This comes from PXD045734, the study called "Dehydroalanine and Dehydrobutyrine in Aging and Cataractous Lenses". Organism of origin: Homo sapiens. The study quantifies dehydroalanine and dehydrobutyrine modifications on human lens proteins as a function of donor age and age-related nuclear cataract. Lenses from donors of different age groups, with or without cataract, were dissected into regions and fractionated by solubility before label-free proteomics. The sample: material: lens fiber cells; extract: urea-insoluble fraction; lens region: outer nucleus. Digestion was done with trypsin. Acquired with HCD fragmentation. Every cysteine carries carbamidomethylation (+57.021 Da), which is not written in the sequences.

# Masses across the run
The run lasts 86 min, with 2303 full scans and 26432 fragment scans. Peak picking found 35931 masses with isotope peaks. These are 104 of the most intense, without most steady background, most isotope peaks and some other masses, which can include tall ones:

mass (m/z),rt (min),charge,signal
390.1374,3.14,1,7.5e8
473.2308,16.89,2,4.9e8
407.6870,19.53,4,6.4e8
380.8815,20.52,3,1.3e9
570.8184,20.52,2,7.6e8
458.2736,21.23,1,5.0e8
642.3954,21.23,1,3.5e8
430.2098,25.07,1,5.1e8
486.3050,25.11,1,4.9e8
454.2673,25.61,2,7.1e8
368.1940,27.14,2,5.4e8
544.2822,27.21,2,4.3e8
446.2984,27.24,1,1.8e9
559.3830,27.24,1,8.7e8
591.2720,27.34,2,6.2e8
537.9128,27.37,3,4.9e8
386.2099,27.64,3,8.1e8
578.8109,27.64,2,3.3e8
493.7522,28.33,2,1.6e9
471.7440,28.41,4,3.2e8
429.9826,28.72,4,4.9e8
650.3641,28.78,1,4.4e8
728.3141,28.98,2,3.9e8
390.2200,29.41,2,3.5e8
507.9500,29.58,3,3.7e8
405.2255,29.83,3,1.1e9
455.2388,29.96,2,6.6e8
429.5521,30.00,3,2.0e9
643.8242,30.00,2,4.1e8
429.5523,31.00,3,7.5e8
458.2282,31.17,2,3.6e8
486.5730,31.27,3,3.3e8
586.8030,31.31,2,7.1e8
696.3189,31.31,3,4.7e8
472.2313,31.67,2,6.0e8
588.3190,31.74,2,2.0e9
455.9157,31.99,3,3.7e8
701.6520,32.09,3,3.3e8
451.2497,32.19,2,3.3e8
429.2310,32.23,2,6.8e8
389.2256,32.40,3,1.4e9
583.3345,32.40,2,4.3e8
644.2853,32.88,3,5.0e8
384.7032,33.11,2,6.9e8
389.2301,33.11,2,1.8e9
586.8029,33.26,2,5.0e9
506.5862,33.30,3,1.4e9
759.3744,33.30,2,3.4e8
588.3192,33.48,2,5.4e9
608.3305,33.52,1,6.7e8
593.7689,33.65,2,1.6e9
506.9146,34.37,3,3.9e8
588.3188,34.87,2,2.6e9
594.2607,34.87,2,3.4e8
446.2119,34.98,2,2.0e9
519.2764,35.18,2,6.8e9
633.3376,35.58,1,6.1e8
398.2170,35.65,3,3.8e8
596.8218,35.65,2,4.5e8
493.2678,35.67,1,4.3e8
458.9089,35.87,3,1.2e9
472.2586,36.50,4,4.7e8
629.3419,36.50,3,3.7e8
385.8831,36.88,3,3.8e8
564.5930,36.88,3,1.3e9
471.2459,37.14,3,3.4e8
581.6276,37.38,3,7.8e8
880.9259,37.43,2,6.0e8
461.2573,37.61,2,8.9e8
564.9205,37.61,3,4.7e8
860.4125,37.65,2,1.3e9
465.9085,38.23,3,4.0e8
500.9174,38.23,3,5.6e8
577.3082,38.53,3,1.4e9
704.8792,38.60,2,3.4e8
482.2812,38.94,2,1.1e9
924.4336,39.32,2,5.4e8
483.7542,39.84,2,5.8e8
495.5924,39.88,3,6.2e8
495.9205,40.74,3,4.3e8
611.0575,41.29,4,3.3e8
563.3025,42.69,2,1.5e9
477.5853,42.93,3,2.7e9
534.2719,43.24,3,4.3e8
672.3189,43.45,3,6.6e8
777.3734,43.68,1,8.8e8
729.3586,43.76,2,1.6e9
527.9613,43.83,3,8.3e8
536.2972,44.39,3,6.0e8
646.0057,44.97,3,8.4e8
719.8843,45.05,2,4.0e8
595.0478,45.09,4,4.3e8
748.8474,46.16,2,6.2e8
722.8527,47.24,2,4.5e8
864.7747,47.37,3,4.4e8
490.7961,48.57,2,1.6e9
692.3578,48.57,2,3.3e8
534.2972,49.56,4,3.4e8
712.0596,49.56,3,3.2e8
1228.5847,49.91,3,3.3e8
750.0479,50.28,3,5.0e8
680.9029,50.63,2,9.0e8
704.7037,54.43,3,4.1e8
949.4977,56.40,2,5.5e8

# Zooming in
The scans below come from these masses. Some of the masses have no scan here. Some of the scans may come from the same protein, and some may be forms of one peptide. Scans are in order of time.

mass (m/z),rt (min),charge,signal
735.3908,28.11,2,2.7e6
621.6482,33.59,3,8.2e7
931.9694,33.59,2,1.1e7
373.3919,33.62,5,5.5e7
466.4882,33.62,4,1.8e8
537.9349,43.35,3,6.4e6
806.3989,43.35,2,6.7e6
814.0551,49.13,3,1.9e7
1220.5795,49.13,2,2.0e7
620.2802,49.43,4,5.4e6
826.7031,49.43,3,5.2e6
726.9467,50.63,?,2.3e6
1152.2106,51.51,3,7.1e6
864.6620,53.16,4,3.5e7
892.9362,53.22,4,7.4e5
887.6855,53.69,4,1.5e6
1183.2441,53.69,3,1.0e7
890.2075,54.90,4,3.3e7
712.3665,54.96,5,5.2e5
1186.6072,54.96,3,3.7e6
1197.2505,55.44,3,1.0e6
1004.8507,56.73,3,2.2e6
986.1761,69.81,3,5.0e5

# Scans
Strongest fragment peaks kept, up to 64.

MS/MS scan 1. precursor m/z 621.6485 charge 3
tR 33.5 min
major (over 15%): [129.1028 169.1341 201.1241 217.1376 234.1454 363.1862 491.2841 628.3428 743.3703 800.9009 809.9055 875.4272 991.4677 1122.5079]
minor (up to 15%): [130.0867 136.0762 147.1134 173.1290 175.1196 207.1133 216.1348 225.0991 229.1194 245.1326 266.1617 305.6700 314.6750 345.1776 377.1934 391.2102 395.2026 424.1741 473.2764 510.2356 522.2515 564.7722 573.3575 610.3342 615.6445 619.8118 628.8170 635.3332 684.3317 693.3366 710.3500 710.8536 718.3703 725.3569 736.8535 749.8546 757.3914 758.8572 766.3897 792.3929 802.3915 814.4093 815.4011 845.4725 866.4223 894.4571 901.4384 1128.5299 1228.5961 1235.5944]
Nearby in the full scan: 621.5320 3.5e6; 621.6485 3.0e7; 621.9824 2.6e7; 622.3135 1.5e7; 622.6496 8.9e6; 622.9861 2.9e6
Candidates:
* LMSFRPIKM(+31.99)DAQEHK - highly likely, 85%
* other - less likely, 15%
Protein: Beta-crystallin B1 (CRYBB1, P53674)
Identified fragments: y(1) 147.1134, y(3)^2+ 207.1133, y(10) 1228.5961, y(12)^2+ 766.3897, y(13)^2+ 809.9055, y(14)^2+ 875.4272, b(2) 245.1326, b(5) 635.3332, b(7) 845.4725, y(1)-H2O 129.1028, y(1)-NH3 130.0867, y(2)-H2O 266.1617, y(3)-H2O 395.2026, y(12)-H2O^2+ 757.3914, y(13)-H2O^2+ 800.9009, y(14)-H2O^2+ 866.4223, a(2) 217.1376, prec-H2O^3+ 615.6445, internal-SFR 391.2102, internal-MSFR 522.2515

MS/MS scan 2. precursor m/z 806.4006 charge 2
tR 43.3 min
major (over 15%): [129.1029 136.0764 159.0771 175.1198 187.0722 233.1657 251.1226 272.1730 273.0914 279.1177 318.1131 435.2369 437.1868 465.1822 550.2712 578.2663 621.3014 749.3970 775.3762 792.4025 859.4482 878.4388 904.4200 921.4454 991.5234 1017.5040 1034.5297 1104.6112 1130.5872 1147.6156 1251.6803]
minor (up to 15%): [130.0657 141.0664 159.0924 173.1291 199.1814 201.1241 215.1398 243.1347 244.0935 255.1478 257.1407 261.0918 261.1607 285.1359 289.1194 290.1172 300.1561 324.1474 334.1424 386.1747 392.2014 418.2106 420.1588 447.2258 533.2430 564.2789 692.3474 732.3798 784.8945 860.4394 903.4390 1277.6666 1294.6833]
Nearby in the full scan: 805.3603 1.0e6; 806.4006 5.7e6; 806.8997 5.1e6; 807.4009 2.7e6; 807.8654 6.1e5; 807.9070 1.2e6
Candidates:
* GEMFILEK(+43.01)GEYPR - highly likely, 90%
Protein: Beta-crystallin B1 (CRYBB1, P53674)
Identified fragments: y(1) 175.1198, y(2) 272.1730, y(3) 435.2369, y(4) 564.2789, y(5) 621.3014, y(6) 792.4025, y(7) 921.4454, y(8) 1034.5297, y(9) 1147.6156, y(10) 1294.6833, b(2) 187.0722, b(3) 318.1131, b(4) 465.1822, b(5) 578.2663, y(2)-NH3 255.1478, y(3)-NH3 418.2106, y(6)-NH3 775.3762, y(7)-H2O 903.4390, y(7)-NH3 904.4200, y(8)-NH3 1017.5040, y(9)-NH3 1130.5872, y(10)-NH3 1277.6666, a(2) 159.0771, a(3) 290.1172, a(4) 437.1868, a(5) 550.2712, internal-LE-CO 215.1398, internal-FI-CO 233.1657, internal-LE 243.1347, internal-MF-CO 251.1226, internal-EM 261.0918, internal-FI 261.1607, internal-MF 279.1177, internal-MFI 392.2014, imm Y 136.0764

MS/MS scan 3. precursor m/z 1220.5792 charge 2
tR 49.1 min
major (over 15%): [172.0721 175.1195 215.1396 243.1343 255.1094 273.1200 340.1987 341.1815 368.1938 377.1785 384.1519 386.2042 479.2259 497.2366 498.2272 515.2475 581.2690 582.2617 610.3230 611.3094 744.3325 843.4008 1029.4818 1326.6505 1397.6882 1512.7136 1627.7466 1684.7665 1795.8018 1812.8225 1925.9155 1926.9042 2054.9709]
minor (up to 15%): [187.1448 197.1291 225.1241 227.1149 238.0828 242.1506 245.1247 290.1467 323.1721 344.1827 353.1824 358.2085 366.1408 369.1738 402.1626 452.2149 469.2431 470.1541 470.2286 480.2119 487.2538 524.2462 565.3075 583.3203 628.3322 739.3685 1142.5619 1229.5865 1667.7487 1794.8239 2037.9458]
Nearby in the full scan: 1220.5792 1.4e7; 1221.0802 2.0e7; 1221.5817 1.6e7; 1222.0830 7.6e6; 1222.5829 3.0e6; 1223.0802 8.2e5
Candidates:
* GNTIEIQGDDAPSLWVYGFSDR - almost certain, 99%
Protein: Beta-crystallin B1 (CRYBB1, P53674)
Identified fragments: y(1) 175.1195, y(2) 290.1467, y(3) 377.1785, y(4) 524.2462, y(5) 581.2690, y(6) 744.3325, y(7) 843.4008, y(8) 1029.4818, y(9) 1142.5619, y(10) 1229.5865, y(11) 1326.6505, y(12) 1397.6882, y(13) 1512.7136, y(14) 1627.7466, y(15) 1684.7665, y(16) 1812.8225, y(17) 1925.9155, b(2) 172.0721, b(3) 273.1200, b(4) 386.2042, b(5) 515.2475, b(6) 628.3322, y(15)-NH3 1667.7487, y(16)-H2O 1794.8239, y(16)-NH3 1795.8018, b(3)-H2O 255.1094, b(4)-H2O 368.1938, b(4)-NH3 369.1738, b(5)-H2O 497.2366, b(6)-H2O 610.3230, b(6)-NH3 611.3094, b(7)-NH3 739.3685, a(3) 245.1247, a(4) 358.2085, a(5) 487.2538, internal-TI-CO 187.1448, internal-TI-H2O 197.1291, internal-TI 215.1396, internal-IE-H2O 225.1241, internal-IQ 242.1506, internal-IE 243.1343, internal-TIE 344.1827, y(17) isotope 1926.9042

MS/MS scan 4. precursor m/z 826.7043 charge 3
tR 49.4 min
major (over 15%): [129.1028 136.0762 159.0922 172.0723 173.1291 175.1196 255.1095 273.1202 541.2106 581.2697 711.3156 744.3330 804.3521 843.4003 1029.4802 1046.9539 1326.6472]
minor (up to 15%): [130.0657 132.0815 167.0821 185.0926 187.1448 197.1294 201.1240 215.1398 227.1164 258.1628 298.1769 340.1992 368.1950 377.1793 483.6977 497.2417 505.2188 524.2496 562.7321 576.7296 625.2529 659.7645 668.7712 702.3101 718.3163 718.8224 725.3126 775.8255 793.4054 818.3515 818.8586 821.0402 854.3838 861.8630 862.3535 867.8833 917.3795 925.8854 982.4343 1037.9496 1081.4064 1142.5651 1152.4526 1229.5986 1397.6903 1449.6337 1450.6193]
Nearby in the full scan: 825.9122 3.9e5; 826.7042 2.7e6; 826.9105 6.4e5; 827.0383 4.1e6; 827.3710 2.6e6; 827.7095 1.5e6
Relative to scan 3, the neutral mass is about 37.95 Da heavier. Recurring here: scan 3's y(5), y(6), y(7), y(8), y(9), y(10), y(11) and y(12).
Candidates:
* GNTIEIQGDDAPSLWVYGFSDR with a calcium ion in place of two protons (+37.947 Da) (unlocalised) - highly likely, 90%
Protein: Beta-crystallin B1 (CRYBB1, P53674)
Identified fragments: y(1) 175.1196, y(3) 377.1793, y(4) 524.2496, y(5) 581.2697, y(6) 744.3330, y(7) 843.4003, y(8) 1029.4802, y(9) 1142.5651, y(10) 1229.5986, y(11) 1326.6472, y(12) 1397.6903, y(15)^2+ 861.8630, y(16)^2+ 925.8854, y(17)^2+ 982.4343, y(18)^2+ 1046.9539, b(2) 172.0723, b(3) 273.1202, b(10) 1081.4064, b(11) 1152.4526, b(14) 1449.6337, y(16)-NH3^2+ 917.3795, y(18)-H2O^2+ 1037.9496, b(3)-H2O 255.1095, b(4)-H2O 368.1950, b(5)-H2O 497.2417, internal-PS-H2O 167.0821, internal-SL-CO 173.1291, internal-PS 185.0926, internal-TI-CO 187.1448, internal-TI-H2O 197.1294, internal-SL 201.1240, internal-TI 215.1398, internal-PSL 298.1769, imm Y 136.0762, imm W 159.0922

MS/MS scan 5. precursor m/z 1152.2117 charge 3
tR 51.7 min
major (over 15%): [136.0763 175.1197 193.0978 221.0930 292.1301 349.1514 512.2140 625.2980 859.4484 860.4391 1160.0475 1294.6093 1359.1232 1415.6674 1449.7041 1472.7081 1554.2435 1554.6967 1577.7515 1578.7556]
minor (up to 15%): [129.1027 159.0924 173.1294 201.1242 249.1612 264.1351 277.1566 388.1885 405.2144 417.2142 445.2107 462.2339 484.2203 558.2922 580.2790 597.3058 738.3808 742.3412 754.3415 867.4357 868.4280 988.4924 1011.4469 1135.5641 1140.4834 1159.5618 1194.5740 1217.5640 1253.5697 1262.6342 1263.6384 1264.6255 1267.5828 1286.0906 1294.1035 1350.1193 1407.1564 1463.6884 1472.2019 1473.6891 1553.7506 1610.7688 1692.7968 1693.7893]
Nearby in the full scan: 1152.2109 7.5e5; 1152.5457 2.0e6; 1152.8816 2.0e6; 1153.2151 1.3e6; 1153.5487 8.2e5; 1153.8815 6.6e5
Candidates:
* GYQYLLEPGDFRHWNEWGAFQ(+0.98)PQMQSLR - about even, 50%
* GYQYLLEPGDFRHWNEWGAFQPQ(+0.98)MQSLR - less likely, 25%
* GYQYLLEPGDFRHWNEWGAFQPQMQ(+0.98)SLR - less likely, 20%
The fragments leave the site open.
Protein: Beta-crystallin B1 (CRYBB1, P53674)
Identified fragments for the first candidate: y(1) 175.1197, y(7) 859.4484, y(8) 988.4924, y(9) 1135.5641, y(11) 1263.6384, y(12) 1449.7041, y(13) 1578.7556, y(14) 1692.7968, y(18)^2+ 1160.0475, y(19)^2+ 1217.5640, y(21)^2+ 1294.6093, y(22)^2+ 1359.1232, y(23)^2+ 1415.6674, y(24)^2+ 1472.2019, y(25)^2+ 1553.7506, b(2) 221.0930, b(3) 349.1514, b(4) 512.2140, b(5) 625.2980, b(6) 738.3808, b(7) 867.4357, y(21)-NH3^2+ 1286.0906, y(22)-H2O^2+ 1350.1193, y(23)-NH3^2+ 1407.1564, y(24)-NH3^2+ 1463.6884, a(2) 193.0978, a(4) 484.2203, a(5) 597.3058, internal-SL-CO 173.1294, internal-SL 201.1242, internal-YL-CO 249.1612, internal-YQ-CO 264.1351, internal-YL 277.1566, internal-YQ 292.1301, internal-QYL 405.2144, internal-AFQ(+0.98)P 445.2107, imm Y 136.0763, imm W 159.0924, y(24)^2+ isotope 1472.7081, y(25)^2+ isotope 1554.2435, y(14) isotope 1693.7893

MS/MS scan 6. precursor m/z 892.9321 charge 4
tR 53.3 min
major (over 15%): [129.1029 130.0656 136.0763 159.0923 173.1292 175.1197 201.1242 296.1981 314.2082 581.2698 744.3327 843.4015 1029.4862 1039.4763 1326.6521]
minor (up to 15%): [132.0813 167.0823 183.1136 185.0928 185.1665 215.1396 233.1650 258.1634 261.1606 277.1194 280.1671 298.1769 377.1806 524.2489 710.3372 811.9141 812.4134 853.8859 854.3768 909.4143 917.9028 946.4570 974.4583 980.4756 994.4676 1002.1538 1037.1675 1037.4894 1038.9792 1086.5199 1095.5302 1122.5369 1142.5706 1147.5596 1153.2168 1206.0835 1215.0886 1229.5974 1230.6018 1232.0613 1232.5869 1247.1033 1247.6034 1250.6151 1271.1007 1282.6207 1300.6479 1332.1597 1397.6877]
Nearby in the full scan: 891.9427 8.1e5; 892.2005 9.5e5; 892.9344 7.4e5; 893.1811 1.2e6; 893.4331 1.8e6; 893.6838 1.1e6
Relative to scan 3, this peptide measures about 1128.56 Da heavier. Recurring here: scan 3's y(5), y(6), y(7), y(8), y(9), y(10), y(11) and y(12).
Candidates:
* ISLFEGANFKGNTIEIQGDDAPSLWVYGFSDR with a sodium ion in place of a proton (+21.982 Da) (unlocalised) - highly likely, 90%
Protein: Beta-crystallin B1 (CRYBB1, P53674)
Identified fragments: y(1) 175.1197, y(3) 377.1806, y(4) 524.2489, y(5) 581.2698, y(6) 744.3327, y(7) 843.4015, y(8) 1029.4862, y(9) 1142.5706, y(10) 1229.5974, y(11) 1326.6521, y(12) 1397.6877, y(15)^2+ 853.8859, y(16)^2+ 917.9028, y(17)^2+ 974.4583, y(18)^2+ 1038.9792, b(2) 201.1242, b(3) 314.2082, b(20)^2+ 1086.5199, b(2)-H2O 183.1136, b(3)-H2O 296.1981, a(2) 173.1292, internal-PS-H2O 167.0823, internal-PS 185.0928, internal-TI 215.1396, internal-LF-CO 233.1650, internal-LF 261.1606, internal-FE 277.1194, internal-PSL-H2O 280.1671, internal-PSL 298.1769, imm Y 136.0763, imm W 159.0923, y(18)^2+ isotope 1039.4763, y(10) isotope 1230.6018

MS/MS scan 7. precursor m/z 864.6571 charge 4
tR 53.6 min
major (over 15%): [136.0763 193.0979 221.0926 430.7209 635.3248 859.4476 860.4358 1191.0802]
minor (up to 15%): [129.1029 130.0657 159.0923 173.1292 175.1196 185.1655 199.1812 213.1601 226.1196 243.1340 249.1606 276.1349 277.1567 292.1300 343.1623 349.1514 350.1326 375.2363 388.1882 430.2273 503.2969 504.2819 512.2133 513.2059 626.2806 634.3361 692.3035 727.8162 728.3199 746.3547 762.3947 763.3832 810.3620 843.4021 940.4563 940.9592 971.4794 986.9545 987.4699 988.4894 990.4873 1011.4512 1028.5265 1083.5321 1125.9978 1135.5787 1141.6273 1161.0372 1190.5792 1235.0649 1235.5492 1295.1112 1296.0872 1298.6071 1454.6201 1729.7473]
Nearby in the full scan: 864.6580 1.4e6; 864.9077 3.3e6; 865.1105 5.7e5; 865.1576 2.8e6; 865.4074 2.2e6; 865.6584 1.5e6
Candidates:
* GYQYLLEPGDFRHWN(+0.98)EWGAFQPQMQ(+0.98)SLR - about even, 50%
* GYQYLLEPGDFRHWN(+0.98)EWGAFQPQ(+0.98)MQSLR - less likely, 15%
* GYQ(+0.98)YLLEPGDFRHWNEWGAFQPQMQ(+0.98)SLR - less likely, 5%
* other - less likely, 30%
The fragments leave the site open.
Protein: Beta-crystallin B1 (CRYBB1, P53674), if the peptide is right
Identified fragments for the first candidate: y(1) 175.1196, y(3) 375.2363, y(4) 504.2819, y(5) 635.3248, y(6) 763.3832, y(7) 860.4358, y(7)^2+ 430.7209, y(8) 988.4894, y(9) 1135.5787, y(21)^2+ 1295.1112, b(2) 221.0926, b(3) 349.1514, b(4) 512.2133, b(19)^2+ 1161.0372, b(21)^2+ 1298.6071, y(6)-NH3 746.3547, y(7)-NH3 843.4021, y(8)-NH3 971.4794, a(2) 193.0979, internal-QP 226.1196, internal-LE 243.1340, internal-YL-CO 249.1606, internal-FQ 276.1349, internal-YL 277.1567, internal-YQ 292.1300, imm Y 136.0763, imm W 159.0923

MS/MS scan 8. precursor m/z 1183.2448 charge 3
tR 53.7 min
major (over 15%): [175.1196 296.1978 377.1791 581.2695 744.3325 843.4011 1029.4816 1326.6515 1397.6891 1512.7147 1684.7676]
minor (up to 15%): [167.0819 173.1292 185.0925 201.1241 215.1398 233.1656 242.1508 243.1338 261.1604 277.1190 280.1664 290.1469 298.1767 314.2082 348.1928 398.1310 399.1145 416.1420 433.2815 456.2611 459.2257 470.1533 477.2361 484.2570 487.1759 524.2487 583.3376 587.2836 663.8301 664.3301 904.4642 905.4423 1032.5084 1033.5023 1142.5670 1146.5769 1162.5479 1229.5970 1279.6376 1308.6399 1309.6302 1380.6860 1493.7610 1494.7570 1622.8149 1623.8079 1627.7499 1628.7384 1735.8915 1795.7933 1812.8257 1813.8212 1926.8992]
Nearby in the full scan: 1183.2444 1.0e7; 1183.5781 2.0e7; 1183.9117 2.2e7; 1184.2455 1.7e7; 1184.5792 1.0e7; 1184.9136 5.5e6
Compared with scan 6, the neutral mass is about 20.99 Da lighter. Recurring here: that scan's y(5), y(6), y(7), y(8), y(9), y(10), y(11) and y(12).
Candidates:
* ISLFEGANFKGN(+0.98)TIEIQGDDAPSLWVYGFSDR - about even, 50%
* ISLFEGAN(+0.98)FKGNTIEIQGDDAPSLWVYGFSDR - about even, 40%
The fragments leave the site open.
Protein: Beta-crystallin B1 (CRYBB1, P53674)
Identified fragments for the first candidate: y(1) 175.1196, y(2) 290.1469, y(3) 377.1791, y(4) 524.2487, y(5) 581.2695, y(6) 744.3325, y(7) 843.4011, y(8) 1029.4816, y(9) 1142.5670, y(10) 1229.5970, y(11) 1326.6515, y(11)^2+ 663.8301, y(12) 1397.6891, y(13) 1512.7147, y(14) 1627.7499, y(15) 1684.7676, y(16) 1812.8257, b(2) 201.1241, b(3) 314.2082, b(12) 1279.6376, b(13) 1380.6860, b(14) 1493.7610, b(15) 1622.8149, b(16) 1735.8915, y(11)-H2O 1308.6399, y(11)-NH3 1309.6302, y(16)-NH3 1795.7933, b(3)-H2O 296.1978, a(2) 173.1292, internal-PS-H2O 167.0819, internal-PS 185.0925, internal-TI 215.1398, internal-LF-CO 233.1656, internal-IQ 242.1508, internal-IE 243.1338, internal-LF 261.1604, internal-FE 277.1190, internal-PSL-H2O 280.1664, internal-PSL 298.1767, internal-SLF 348.1928, internal-QGDD 416.1420, internal-SLFE 477.2361, internal-PSLW 484.2570, y(11)^2+ isotope 664.3301, b(14) isotope 1494.7570, b(15) isotope 1623.8079, y(16) isotope 1813.8212

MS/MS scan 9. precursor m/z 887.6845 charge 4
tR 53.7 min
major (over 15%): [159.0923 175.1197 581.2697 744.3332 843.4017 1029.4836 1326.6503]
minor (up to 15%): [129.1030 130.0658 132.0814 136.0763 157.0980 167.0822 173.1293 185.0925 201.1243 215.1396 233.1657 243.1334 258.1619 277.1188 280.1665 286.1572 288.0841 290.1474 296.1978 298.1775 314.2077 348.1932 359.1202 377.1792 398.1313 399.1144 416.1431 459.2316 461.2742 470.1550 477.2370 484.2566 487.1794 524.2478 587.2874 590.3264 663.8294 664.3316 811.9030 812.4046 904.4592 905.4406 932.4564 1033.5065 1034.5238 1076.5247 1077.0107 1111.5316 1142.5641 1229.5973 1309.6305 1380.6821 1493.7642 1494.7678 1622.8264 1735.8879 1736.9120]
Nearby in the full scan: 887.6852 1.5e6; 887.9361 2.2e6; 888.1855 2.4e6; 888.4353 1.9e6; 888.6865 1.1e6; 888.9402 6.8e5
Candidates:
* ISLFEGANFKGN(+0.98)TIEIQGDDAPSLWVYGFSDR - about even, 45%
* ISLFEGAN(+0.98)FKGNTIEIQGDDAPSLWVYGFSDR - about even, 45%
The fragments leave the site open.
Protein: Beta-crystallin B1 (CRYBB1, P53674)
Identified fragments for the first candidate: y(1) 175.1197, y(2) 290.1474, y(3) 377.1792, y(4) 524.2478, y(5) 581.2697, y(6) 744.3332, y(7) 843.4017, y(8) 1029.4836, y(9) 1142.5641, y(10) 1229.5973, y(11) 1326.6503, y(11)^2+ 663.8294, b(2) 201.1243, b(3) 314.2077, b(4) 461.2742, b(5) 590.3264, b(13) 1380.6821, b(14) 1493.7642, b(15) 1622.8264, b(15)^2+ 811.9030, b(16) 1735.8879, b(21)^2+ 1111.5316, y(11)-NH3 1309.6305, b(3)-H2O 296.1978, a(2) 173.1293, internal-PS-CO 157.0980, internal-PS-H2O 167.0822, internal-PS 185.0925, internal-TI 215.1396, internal-IE 243.1334, internal-WV-CO 258.1619, internal-FE 277.1188, internal-PSL-H2O 280.1665, internal-WV 286.1572, internal-GDD 288.0841, internal-PSL 298.1775, internal-SLF 348.1932, internal-GDDA 359.1202, internal-QGDD 416.1431, internal-SLFE 477.2370, internal-PSLW 484.2566, imm Y 136.0763, imm W 159.0923, y(11)^2+ isotope 664.3316, b(15)^2+ isotope 812.4046, b(14) isotope 1494.7678

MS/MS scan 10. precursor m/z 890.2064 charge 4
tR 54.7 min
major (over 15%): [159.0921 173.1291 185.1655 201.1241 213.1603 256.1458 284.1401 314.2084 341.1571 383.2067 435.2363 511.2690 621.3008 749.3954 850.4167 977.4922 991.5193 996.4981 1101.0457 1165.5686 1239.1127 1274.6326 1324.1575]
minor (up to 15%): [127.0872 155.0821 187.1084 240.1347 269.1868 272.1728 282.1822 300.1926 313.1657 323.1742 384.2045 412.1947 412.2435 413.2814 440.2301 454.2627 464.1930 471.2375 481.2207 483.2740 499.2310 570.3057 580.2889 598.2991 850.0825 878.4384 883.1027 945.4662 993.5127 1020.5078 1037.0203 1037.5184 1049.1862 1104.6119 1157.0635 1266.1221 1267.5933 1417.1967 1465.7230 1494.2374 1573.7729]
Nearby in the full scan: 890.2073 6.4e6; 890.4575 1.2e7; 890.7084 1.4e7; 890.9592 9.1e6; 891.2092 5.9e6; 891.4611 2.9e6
Against scan 2, this peptide measures about 1946.01 Da heavier. The peaks in common include scan 2's y(2), y(3) and y(5).
Candidates:
* SIIVSAGPWVAFEQSNFRGEMFILEKGEYPR - almost certain, 99%
Protein: Beta-crystallin B1 (CRYBB1, P53674)
Identified fragments: y(2) 272.1728, y(3) 435.2363, y(5) 621.3008, y(6) 749.3954, y(7) 878.4384, y(8) 991.5193, y(9) 1104.6119, y(16)^2+ 993.5127, y(17)^2+ 1037.0203, y(18)^2+ 1101.0457, y(19)^2+ 1165.5686, y(20)^2+ 1239.1127, y(21)^2+ 1274.6326, y(21)^3+ 850.0825, y(22)^2+ 1324.1575, y(22)^3+ 883.1027, y(23)^2+ 1417.1967, y(24)^2+ 1465.7230, y(24)^3+ 977.4922, y(25)^2+ 1494.2374, y(25)^3+ 996.4981, y(27)^3+ 1049.1862, b(2) 201.1241, b(3) 314.2084, b(4) 413.2814, y(19)-NH3^2+ 1157.0635, y(21)-NH3^2+ 1266.1221, a(2) 173.1291, internal-GP-CO 127.0872, internal-GP 155.0821, internal-IV-CO 185.1655, internal-VS 187.1084, internal-IV 213.1603, internal-PW-CO 256.1458, internal-IVS-H2O 282.1822, internal-PW 284.1401, internal-IVS 300.1926, internal-PWV 383.2067, internal-GPWV 440.2301, imm W 159.0921, y(21)^3+ isotope 850.4167, y(17)^2+ isotope 1037.5184

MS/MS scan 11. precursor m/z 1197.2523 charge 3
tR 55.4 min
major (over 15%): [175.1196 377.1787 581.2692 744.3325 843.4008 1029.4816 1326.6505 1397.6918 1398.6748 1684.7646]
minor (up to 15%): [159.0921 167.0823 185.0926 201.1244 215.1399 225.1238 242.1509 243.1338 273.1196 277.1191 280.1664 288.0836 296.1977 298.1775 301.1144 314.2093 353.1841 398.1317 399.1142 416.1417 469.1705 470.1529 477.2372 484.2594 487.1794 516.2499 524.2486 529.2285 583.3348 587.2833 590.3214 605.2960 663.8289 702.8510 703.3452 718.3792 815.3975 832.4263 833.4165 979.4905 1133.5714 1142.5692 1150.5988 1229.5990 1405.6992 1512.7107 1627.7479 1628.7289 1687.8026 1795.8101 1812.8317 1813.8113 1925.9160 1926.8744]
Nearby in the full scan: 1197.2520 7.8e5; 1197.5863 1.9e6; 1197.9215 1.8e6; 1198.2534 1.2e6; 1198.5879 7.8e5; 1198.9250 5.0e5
Relative to scan 6, the neutral mass is about 21.04 Da heavier. Shared peaks include that scan's y(5), y(6), y(7), y(8), y(9), y(10), y(11) and y(12).
Candidates:
* ISLFEGANFK(+43.01)GNTIEIQGDDAPSLWVYGFSDR - highly likely, 90%
Protein: Beta-crystallin B1 (CRYBB1, P53674)
Identified fragments: y(1) 175.1196, y(3) 377.1787, y(4) 524.2486, y(5) 581.2692, y(6) 744.3325, y(7) 843.4008, y(8) 1029.4816, y(9) 1142.5692, y(10) 1229.5990, y(11) 1326.6505, y(11)^2+ 663.8289, y(12) 1397.6918, y(13) 1512.7107, y(14) 1627.7479, y(15) 1684.7646, y(16) 1812.8317, y(17) 1925.9160, b(2) 201.1244, b(3) 314.2093, b(5) 590.3214, b(7) 718.3792, b(8) 832.4263, b(9) 979.4905, b(10) 1150.5988, y(2)-NH3 273.1196, y(16)-NH3 1795.8101, b(3)-H2O 296.1977, b(8)-NH3 815.3975, b(10)-NH3 1133.5714, b(13)-H2O^2+ 702.8510, b(13)-NH3^2+ 703.3452, internal-PS-H2O 167.0823, internal-PS 185.0926, internal-TI 215.1399, internal-IE-H2O 225.1238, internal-IQ 242.1509, internal-IE 243.1338, internal-FE 277.1191, internal-PSL-H2O 280.1664, internal-GDD 288.0836, internal-PSL 298.1775, internal-QGD 301.1144, internal-QGDD 416.1417, internal-SLFE 477.2372, internal-PSLW 484.2594, imm W 159.0921

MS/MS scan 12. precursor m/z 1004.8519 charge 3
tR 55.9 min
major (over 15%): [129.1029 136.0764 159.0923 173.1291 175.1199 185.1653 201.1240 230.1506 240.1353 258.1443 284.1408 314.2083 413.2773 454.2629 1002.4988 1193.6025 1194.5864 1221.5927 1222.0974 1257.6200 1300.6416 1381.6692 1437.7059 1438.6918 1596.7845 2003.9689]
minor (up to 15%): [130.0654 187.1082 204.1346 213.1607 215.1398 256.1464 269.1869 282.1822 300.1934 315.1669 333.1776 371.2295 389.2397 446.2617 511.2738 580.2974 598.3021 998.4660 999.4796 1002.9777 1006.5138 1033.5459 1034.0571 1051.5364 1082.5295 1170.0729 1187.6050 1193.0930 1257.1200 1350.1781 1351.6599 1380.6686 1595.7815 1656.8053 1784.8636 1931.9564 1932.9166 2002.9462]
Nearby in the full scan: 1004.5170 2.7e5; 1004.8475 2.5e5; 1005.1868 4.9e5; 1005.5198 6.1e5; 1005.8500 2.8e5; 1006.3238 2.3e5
Candidates: none found

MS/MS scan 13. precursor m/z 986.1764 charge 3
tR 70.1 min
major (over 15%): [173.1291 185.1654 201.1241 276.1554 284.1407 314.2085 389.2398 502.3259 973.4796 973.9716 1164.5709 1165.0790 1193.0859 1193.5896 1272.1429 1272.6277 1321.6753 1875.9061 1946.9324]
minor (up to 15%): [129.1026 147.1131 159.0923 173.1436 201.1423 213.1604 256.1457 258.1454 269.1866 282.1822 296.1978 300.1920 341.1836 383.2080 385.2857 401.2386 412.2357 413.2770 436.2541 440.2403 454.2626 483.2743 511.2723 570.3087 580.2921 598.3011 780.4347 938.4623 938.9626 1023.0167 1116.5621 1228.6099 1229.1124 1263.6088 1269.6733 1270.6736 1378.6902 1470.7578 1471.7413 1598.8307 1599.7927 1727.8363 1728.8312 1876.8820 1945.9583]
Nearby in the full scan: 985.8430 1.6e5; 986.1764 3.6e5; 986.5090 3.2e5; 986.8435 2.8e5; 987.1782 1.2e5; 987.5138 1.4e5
Relative to scan 10, this peptide measures about 601.29 Da lighter. Recurring here: scan 10's b(2), b(3) and b(4). Moved by the same mass, divided by the ion's charge: that scan's y(20)^2+ to 938.4623 (y(15)^2+ here), y(21)^2+ to 973.9716 (y(16)^2+ here), y(23)^2+ to 1116.5621 (y(18)^2+ here), y(24)^2+ to 1165.0790 (y(19)^2+ here), y(25)^2+ to 1193.5896 (y(20)^2+ here).
Candidates:
* SIIVSAGPWVAFEQSN(+0.98)FRGEMFILEK - about even, 55%
* SIIVSAGPWVAFEQ(+0.98)SNFRGEMFILEK - about even, 40%
The fragments leave the site open.
Protein: Beta-crystallin B1 (CRYBB1, P53674)
Identified fragments for the first candidate: y(1) 147.1131, y(2) 276.1554, y(3) 389.2398, y(4) 502.3259, y(6) 780.4347, y(10) 1269.6733, y(12) 1471.7413, y(13) 1599.7927, y(14) 1728.8312, y(15) 1875.9061, y(15)^2+ 938.4623, y(16) 1946.9324, y(16)^2+ 973.9716, y(18)^2+ 1116.5621, y(19)^2+ 1165.0790, y(20)^2+ 1193.5896, y(21)^2+ 1229.1124, y(22)^2+ 1272.6277, y(24)^2+ 1378.6902, b(2) 201.1241, b(3) 314.2085, b(4) 413.2770, y(1)-H2O 129.1026, y(2)-H2O 258.1454, y(22)-H2O^2+ 1263.6088, b(3)-H2O 296.1978, a(2) 173.1291, a(4) 385.2857, internal-IV-CO 185.1654, internal-IV 213.1604, internal-PW-CO 256.1457, internal-IVS-H2O 282.1822, internal-PW 284.1407, internal-IVS 300.1920, internal-PWV 383.2080, imm W 159.0923, y(15)^2+ isotope 938.9626, y(10) isotope 1270.6736

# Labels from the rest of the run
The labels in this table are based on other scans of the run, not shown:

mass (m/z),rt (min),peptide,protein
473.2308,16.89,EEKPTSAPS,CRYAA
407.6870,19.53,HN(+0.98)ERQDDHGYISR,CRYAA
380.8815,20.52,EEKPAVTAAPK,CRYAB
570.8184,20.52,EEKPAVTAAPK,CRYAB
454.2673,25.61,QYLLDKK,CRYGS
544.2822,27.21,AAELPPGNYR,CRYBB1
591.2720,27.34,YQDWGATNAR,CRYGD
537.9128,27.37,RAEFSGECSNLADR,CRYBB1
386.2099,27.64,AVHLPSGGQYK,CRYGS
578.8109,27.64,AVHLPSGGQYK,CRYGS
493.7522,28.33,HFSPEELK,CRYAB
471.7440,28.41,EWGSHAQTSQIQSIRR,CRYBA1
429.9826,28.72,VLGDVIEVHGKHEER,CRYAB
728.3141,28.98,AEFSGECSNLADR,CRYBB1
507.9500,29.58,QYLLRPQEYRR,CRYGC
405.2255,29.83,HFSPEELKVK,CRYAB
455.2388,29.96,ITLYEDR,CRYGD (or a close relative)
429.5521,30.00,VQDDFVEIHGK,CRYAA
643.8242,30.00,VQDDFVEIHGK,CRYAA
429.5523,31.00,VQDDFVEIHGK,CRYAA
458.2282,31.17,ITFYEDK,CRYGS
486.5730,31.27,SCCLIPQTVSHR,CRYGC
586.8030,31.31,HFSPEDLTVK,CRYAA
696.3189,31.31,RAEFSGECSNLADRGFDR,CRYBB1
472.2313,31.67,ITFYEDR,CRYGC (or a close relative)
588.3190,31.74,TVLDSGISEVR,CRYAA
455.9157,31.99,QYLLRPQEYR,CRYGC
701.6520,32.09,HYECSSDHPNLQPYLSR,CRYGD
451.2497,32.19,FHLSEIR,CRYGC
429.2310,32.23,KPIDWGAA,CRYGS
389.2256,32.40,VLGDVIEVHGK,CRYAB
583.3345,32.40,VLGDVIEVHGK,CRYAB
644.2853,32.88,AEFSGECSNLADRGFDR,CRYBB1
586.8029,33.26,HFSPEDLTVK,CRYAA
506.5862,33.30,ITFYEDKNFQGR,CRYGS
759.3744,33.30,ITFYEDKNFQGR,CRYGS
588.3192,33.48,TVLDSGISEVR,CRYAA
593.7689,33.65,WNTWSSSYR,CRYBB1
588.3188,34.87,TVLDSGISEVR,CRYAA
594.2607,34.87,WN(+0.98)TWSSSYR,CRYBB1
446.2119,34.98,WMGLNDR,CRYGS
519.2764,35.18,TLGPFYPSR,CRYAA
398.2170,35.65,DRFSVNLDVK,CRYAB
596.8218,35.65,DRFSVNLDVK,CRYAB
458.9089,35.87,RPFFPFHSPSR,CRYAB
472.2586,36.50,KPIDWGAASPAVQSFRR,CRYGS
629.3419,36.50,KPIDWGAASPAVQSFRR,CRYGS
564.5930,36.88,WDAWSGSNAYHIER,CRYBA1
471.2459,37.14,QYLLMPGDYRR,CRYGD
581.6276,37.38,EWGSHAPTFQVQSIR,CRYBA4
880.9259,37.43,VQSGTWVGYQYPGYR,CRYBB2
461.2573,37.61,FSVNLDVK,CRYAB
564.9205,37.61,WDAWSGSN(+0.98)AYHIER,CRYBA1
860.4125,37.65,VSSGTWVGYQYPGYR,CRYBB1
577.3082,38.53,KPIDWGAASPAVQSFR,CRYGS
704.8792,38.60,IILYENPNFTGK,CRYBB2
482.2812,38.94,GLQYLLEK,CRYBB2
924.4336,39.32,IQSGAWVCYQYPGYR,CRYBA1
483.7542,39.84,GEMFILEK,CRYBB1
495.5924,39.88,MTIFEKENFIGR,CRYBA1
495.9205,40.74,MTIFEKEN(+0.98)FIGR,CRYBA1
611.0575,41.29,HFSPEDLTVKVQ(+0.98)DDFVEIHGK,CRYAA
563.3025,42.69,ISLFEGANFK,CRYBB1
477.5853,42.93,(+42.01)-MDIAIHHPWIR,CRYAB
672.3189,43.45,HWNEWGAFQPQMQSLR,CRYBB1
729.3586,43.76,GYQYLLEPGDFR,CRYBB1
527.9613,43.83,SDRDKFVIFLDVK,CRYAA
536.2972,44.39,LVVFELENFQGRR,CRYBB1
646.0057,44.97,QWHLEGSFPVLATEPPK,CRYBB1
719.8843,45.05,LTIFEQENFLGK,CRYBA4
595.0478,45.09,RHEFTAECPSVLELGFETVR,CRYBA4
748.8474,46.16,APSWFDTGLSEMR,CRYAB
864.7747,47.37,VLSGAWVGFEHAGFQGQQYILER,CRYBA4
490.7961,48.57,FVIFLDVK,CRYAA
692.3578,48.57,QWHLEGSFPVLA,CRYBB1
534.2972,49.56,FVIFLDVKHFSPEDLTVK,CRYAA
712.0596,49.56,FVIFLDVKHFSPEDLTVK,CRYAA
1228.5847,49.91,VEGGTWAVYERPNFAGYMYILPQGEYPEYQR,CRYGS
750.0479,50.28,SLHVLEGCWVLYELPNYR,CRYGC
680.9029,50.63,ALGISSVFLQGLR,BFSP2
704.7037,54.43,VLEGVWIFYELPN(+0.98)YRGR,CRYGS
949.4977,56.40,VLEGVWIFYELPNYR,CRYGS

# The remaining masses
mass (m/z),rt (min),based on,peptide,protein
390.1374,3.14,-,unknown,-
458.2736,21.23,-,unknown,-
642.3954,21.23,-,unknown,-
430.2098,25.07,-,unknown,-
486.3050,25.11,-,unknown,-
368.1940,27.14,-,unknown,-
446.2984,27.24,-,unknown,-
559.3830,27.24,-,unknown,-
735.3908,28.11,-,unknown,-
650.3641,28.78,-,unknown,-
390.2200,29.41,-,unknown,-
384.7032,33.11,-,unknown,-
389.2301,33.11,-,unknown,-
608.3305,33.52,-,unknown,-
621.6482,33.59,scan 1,LMSFRPIKM(+31.99)DAQEHK,CRYBB1
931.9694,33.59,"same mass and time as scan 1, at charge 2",LMSFRPIKM(+31.99)DAQEHK,CRYBB1
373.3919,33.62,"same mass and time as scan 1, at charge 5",LMSFRPIKM(+31.99)DAQEHK,CRYBB1
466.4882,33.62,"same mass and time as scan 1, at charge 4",LMSFRPIKM(+31.99)DAQEHK,CRYBB1
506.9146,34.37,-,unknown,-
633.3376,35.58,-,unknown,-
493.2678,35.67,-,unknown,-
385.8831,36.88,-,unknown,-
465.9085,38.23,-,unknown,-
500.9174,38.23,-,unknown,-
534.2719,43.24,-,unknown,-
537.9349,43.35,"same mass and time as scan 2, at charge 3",GEMFILEK(+43.01)GEYPR,CRYBB1
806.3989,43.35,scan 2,GEMFILEK(+43.01)GEYPR,CRYBB1
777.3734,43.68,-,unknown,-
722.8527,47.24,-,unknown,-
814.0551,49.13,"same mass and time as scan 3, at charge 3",GNTIEIQGDDAPSLWVYGFSDR,CRYBB1
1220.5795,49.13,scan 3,GNTIEIQGDDAPSLWVYGFSDR,CRYBB1
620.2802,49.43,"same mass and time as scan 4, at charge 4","GNTIEIQGDDAPSLWVYGFSDR and a calcium ion in place of two protons (+37.947 Da), position not fixed by the fragments",CRYBB1
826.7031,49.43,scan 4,GNTIEIQGDDAPSLWVYGFSDR + a calcium ion in place of two protons (+37.947 Da) (site open),CRYBB1
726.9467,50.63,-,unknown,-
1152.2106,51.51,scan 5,GYQYLLEPGDFRHWNEWGAFQ(+0.98)PQMQSLR (site uncertain),CRYBB1
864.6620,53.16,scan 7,GYQYLLEPGDFRHWN(+0.98)EWGAFQPQMQ(+0.98)SLR (uncertain),"CRYBB1, if the peptide is right"
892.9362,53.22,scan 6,ISLFEGANFKGNTIEIQGDDAPSLWVYGFSDR with a sodium ion in place of a proton (+21.982 Da); the site is not settled,CRYBB1
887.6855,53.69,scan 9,ISLFEGANFKGN(+0.98)TIEIQGDDAPSLWVYGFSDR (site uncertain),CRYBB1
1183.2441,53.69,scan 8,ISLFEGANFKGN(+0.98)TIEIQGDDAPSLWVYGFSDR (site uncertain),CRYBB1
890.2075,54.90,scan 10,SIIVSAGPWVAFEQSNFRGEMFILEKGEYPR,CRYBB1
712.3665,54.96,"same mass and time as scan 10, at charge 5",SIIVSAGPWVAFEQSNFRGEMFILEKGEYPR,CRYBB1
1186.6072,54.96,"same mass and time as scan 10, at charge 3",SIIVSAGPWVAFEQSNFRGEMFILEKGEYPR,CRYBB1
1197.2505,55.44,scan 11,ISLFEGANFK(+43.01)GNTIEIQGDDAPSLWVYGFSDR,CRYBB1
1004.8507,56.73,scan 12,unknown,-
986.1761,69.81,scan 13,SIIVSAGPWVAFEQSN(+0.98)FRGEMFILEK (site uncertain),CRYBB1

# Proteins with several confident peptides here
- Scans 1, 2, 3, 4, 5, 6, 8, 9, 10, 11 and 13: 7 peptides of Beta-crystallin B1 (CRYBB1, P53674). These scans cover residues 93-123, 136-182 and 203-230 of its 252 residues. Scan 7 may belong here too.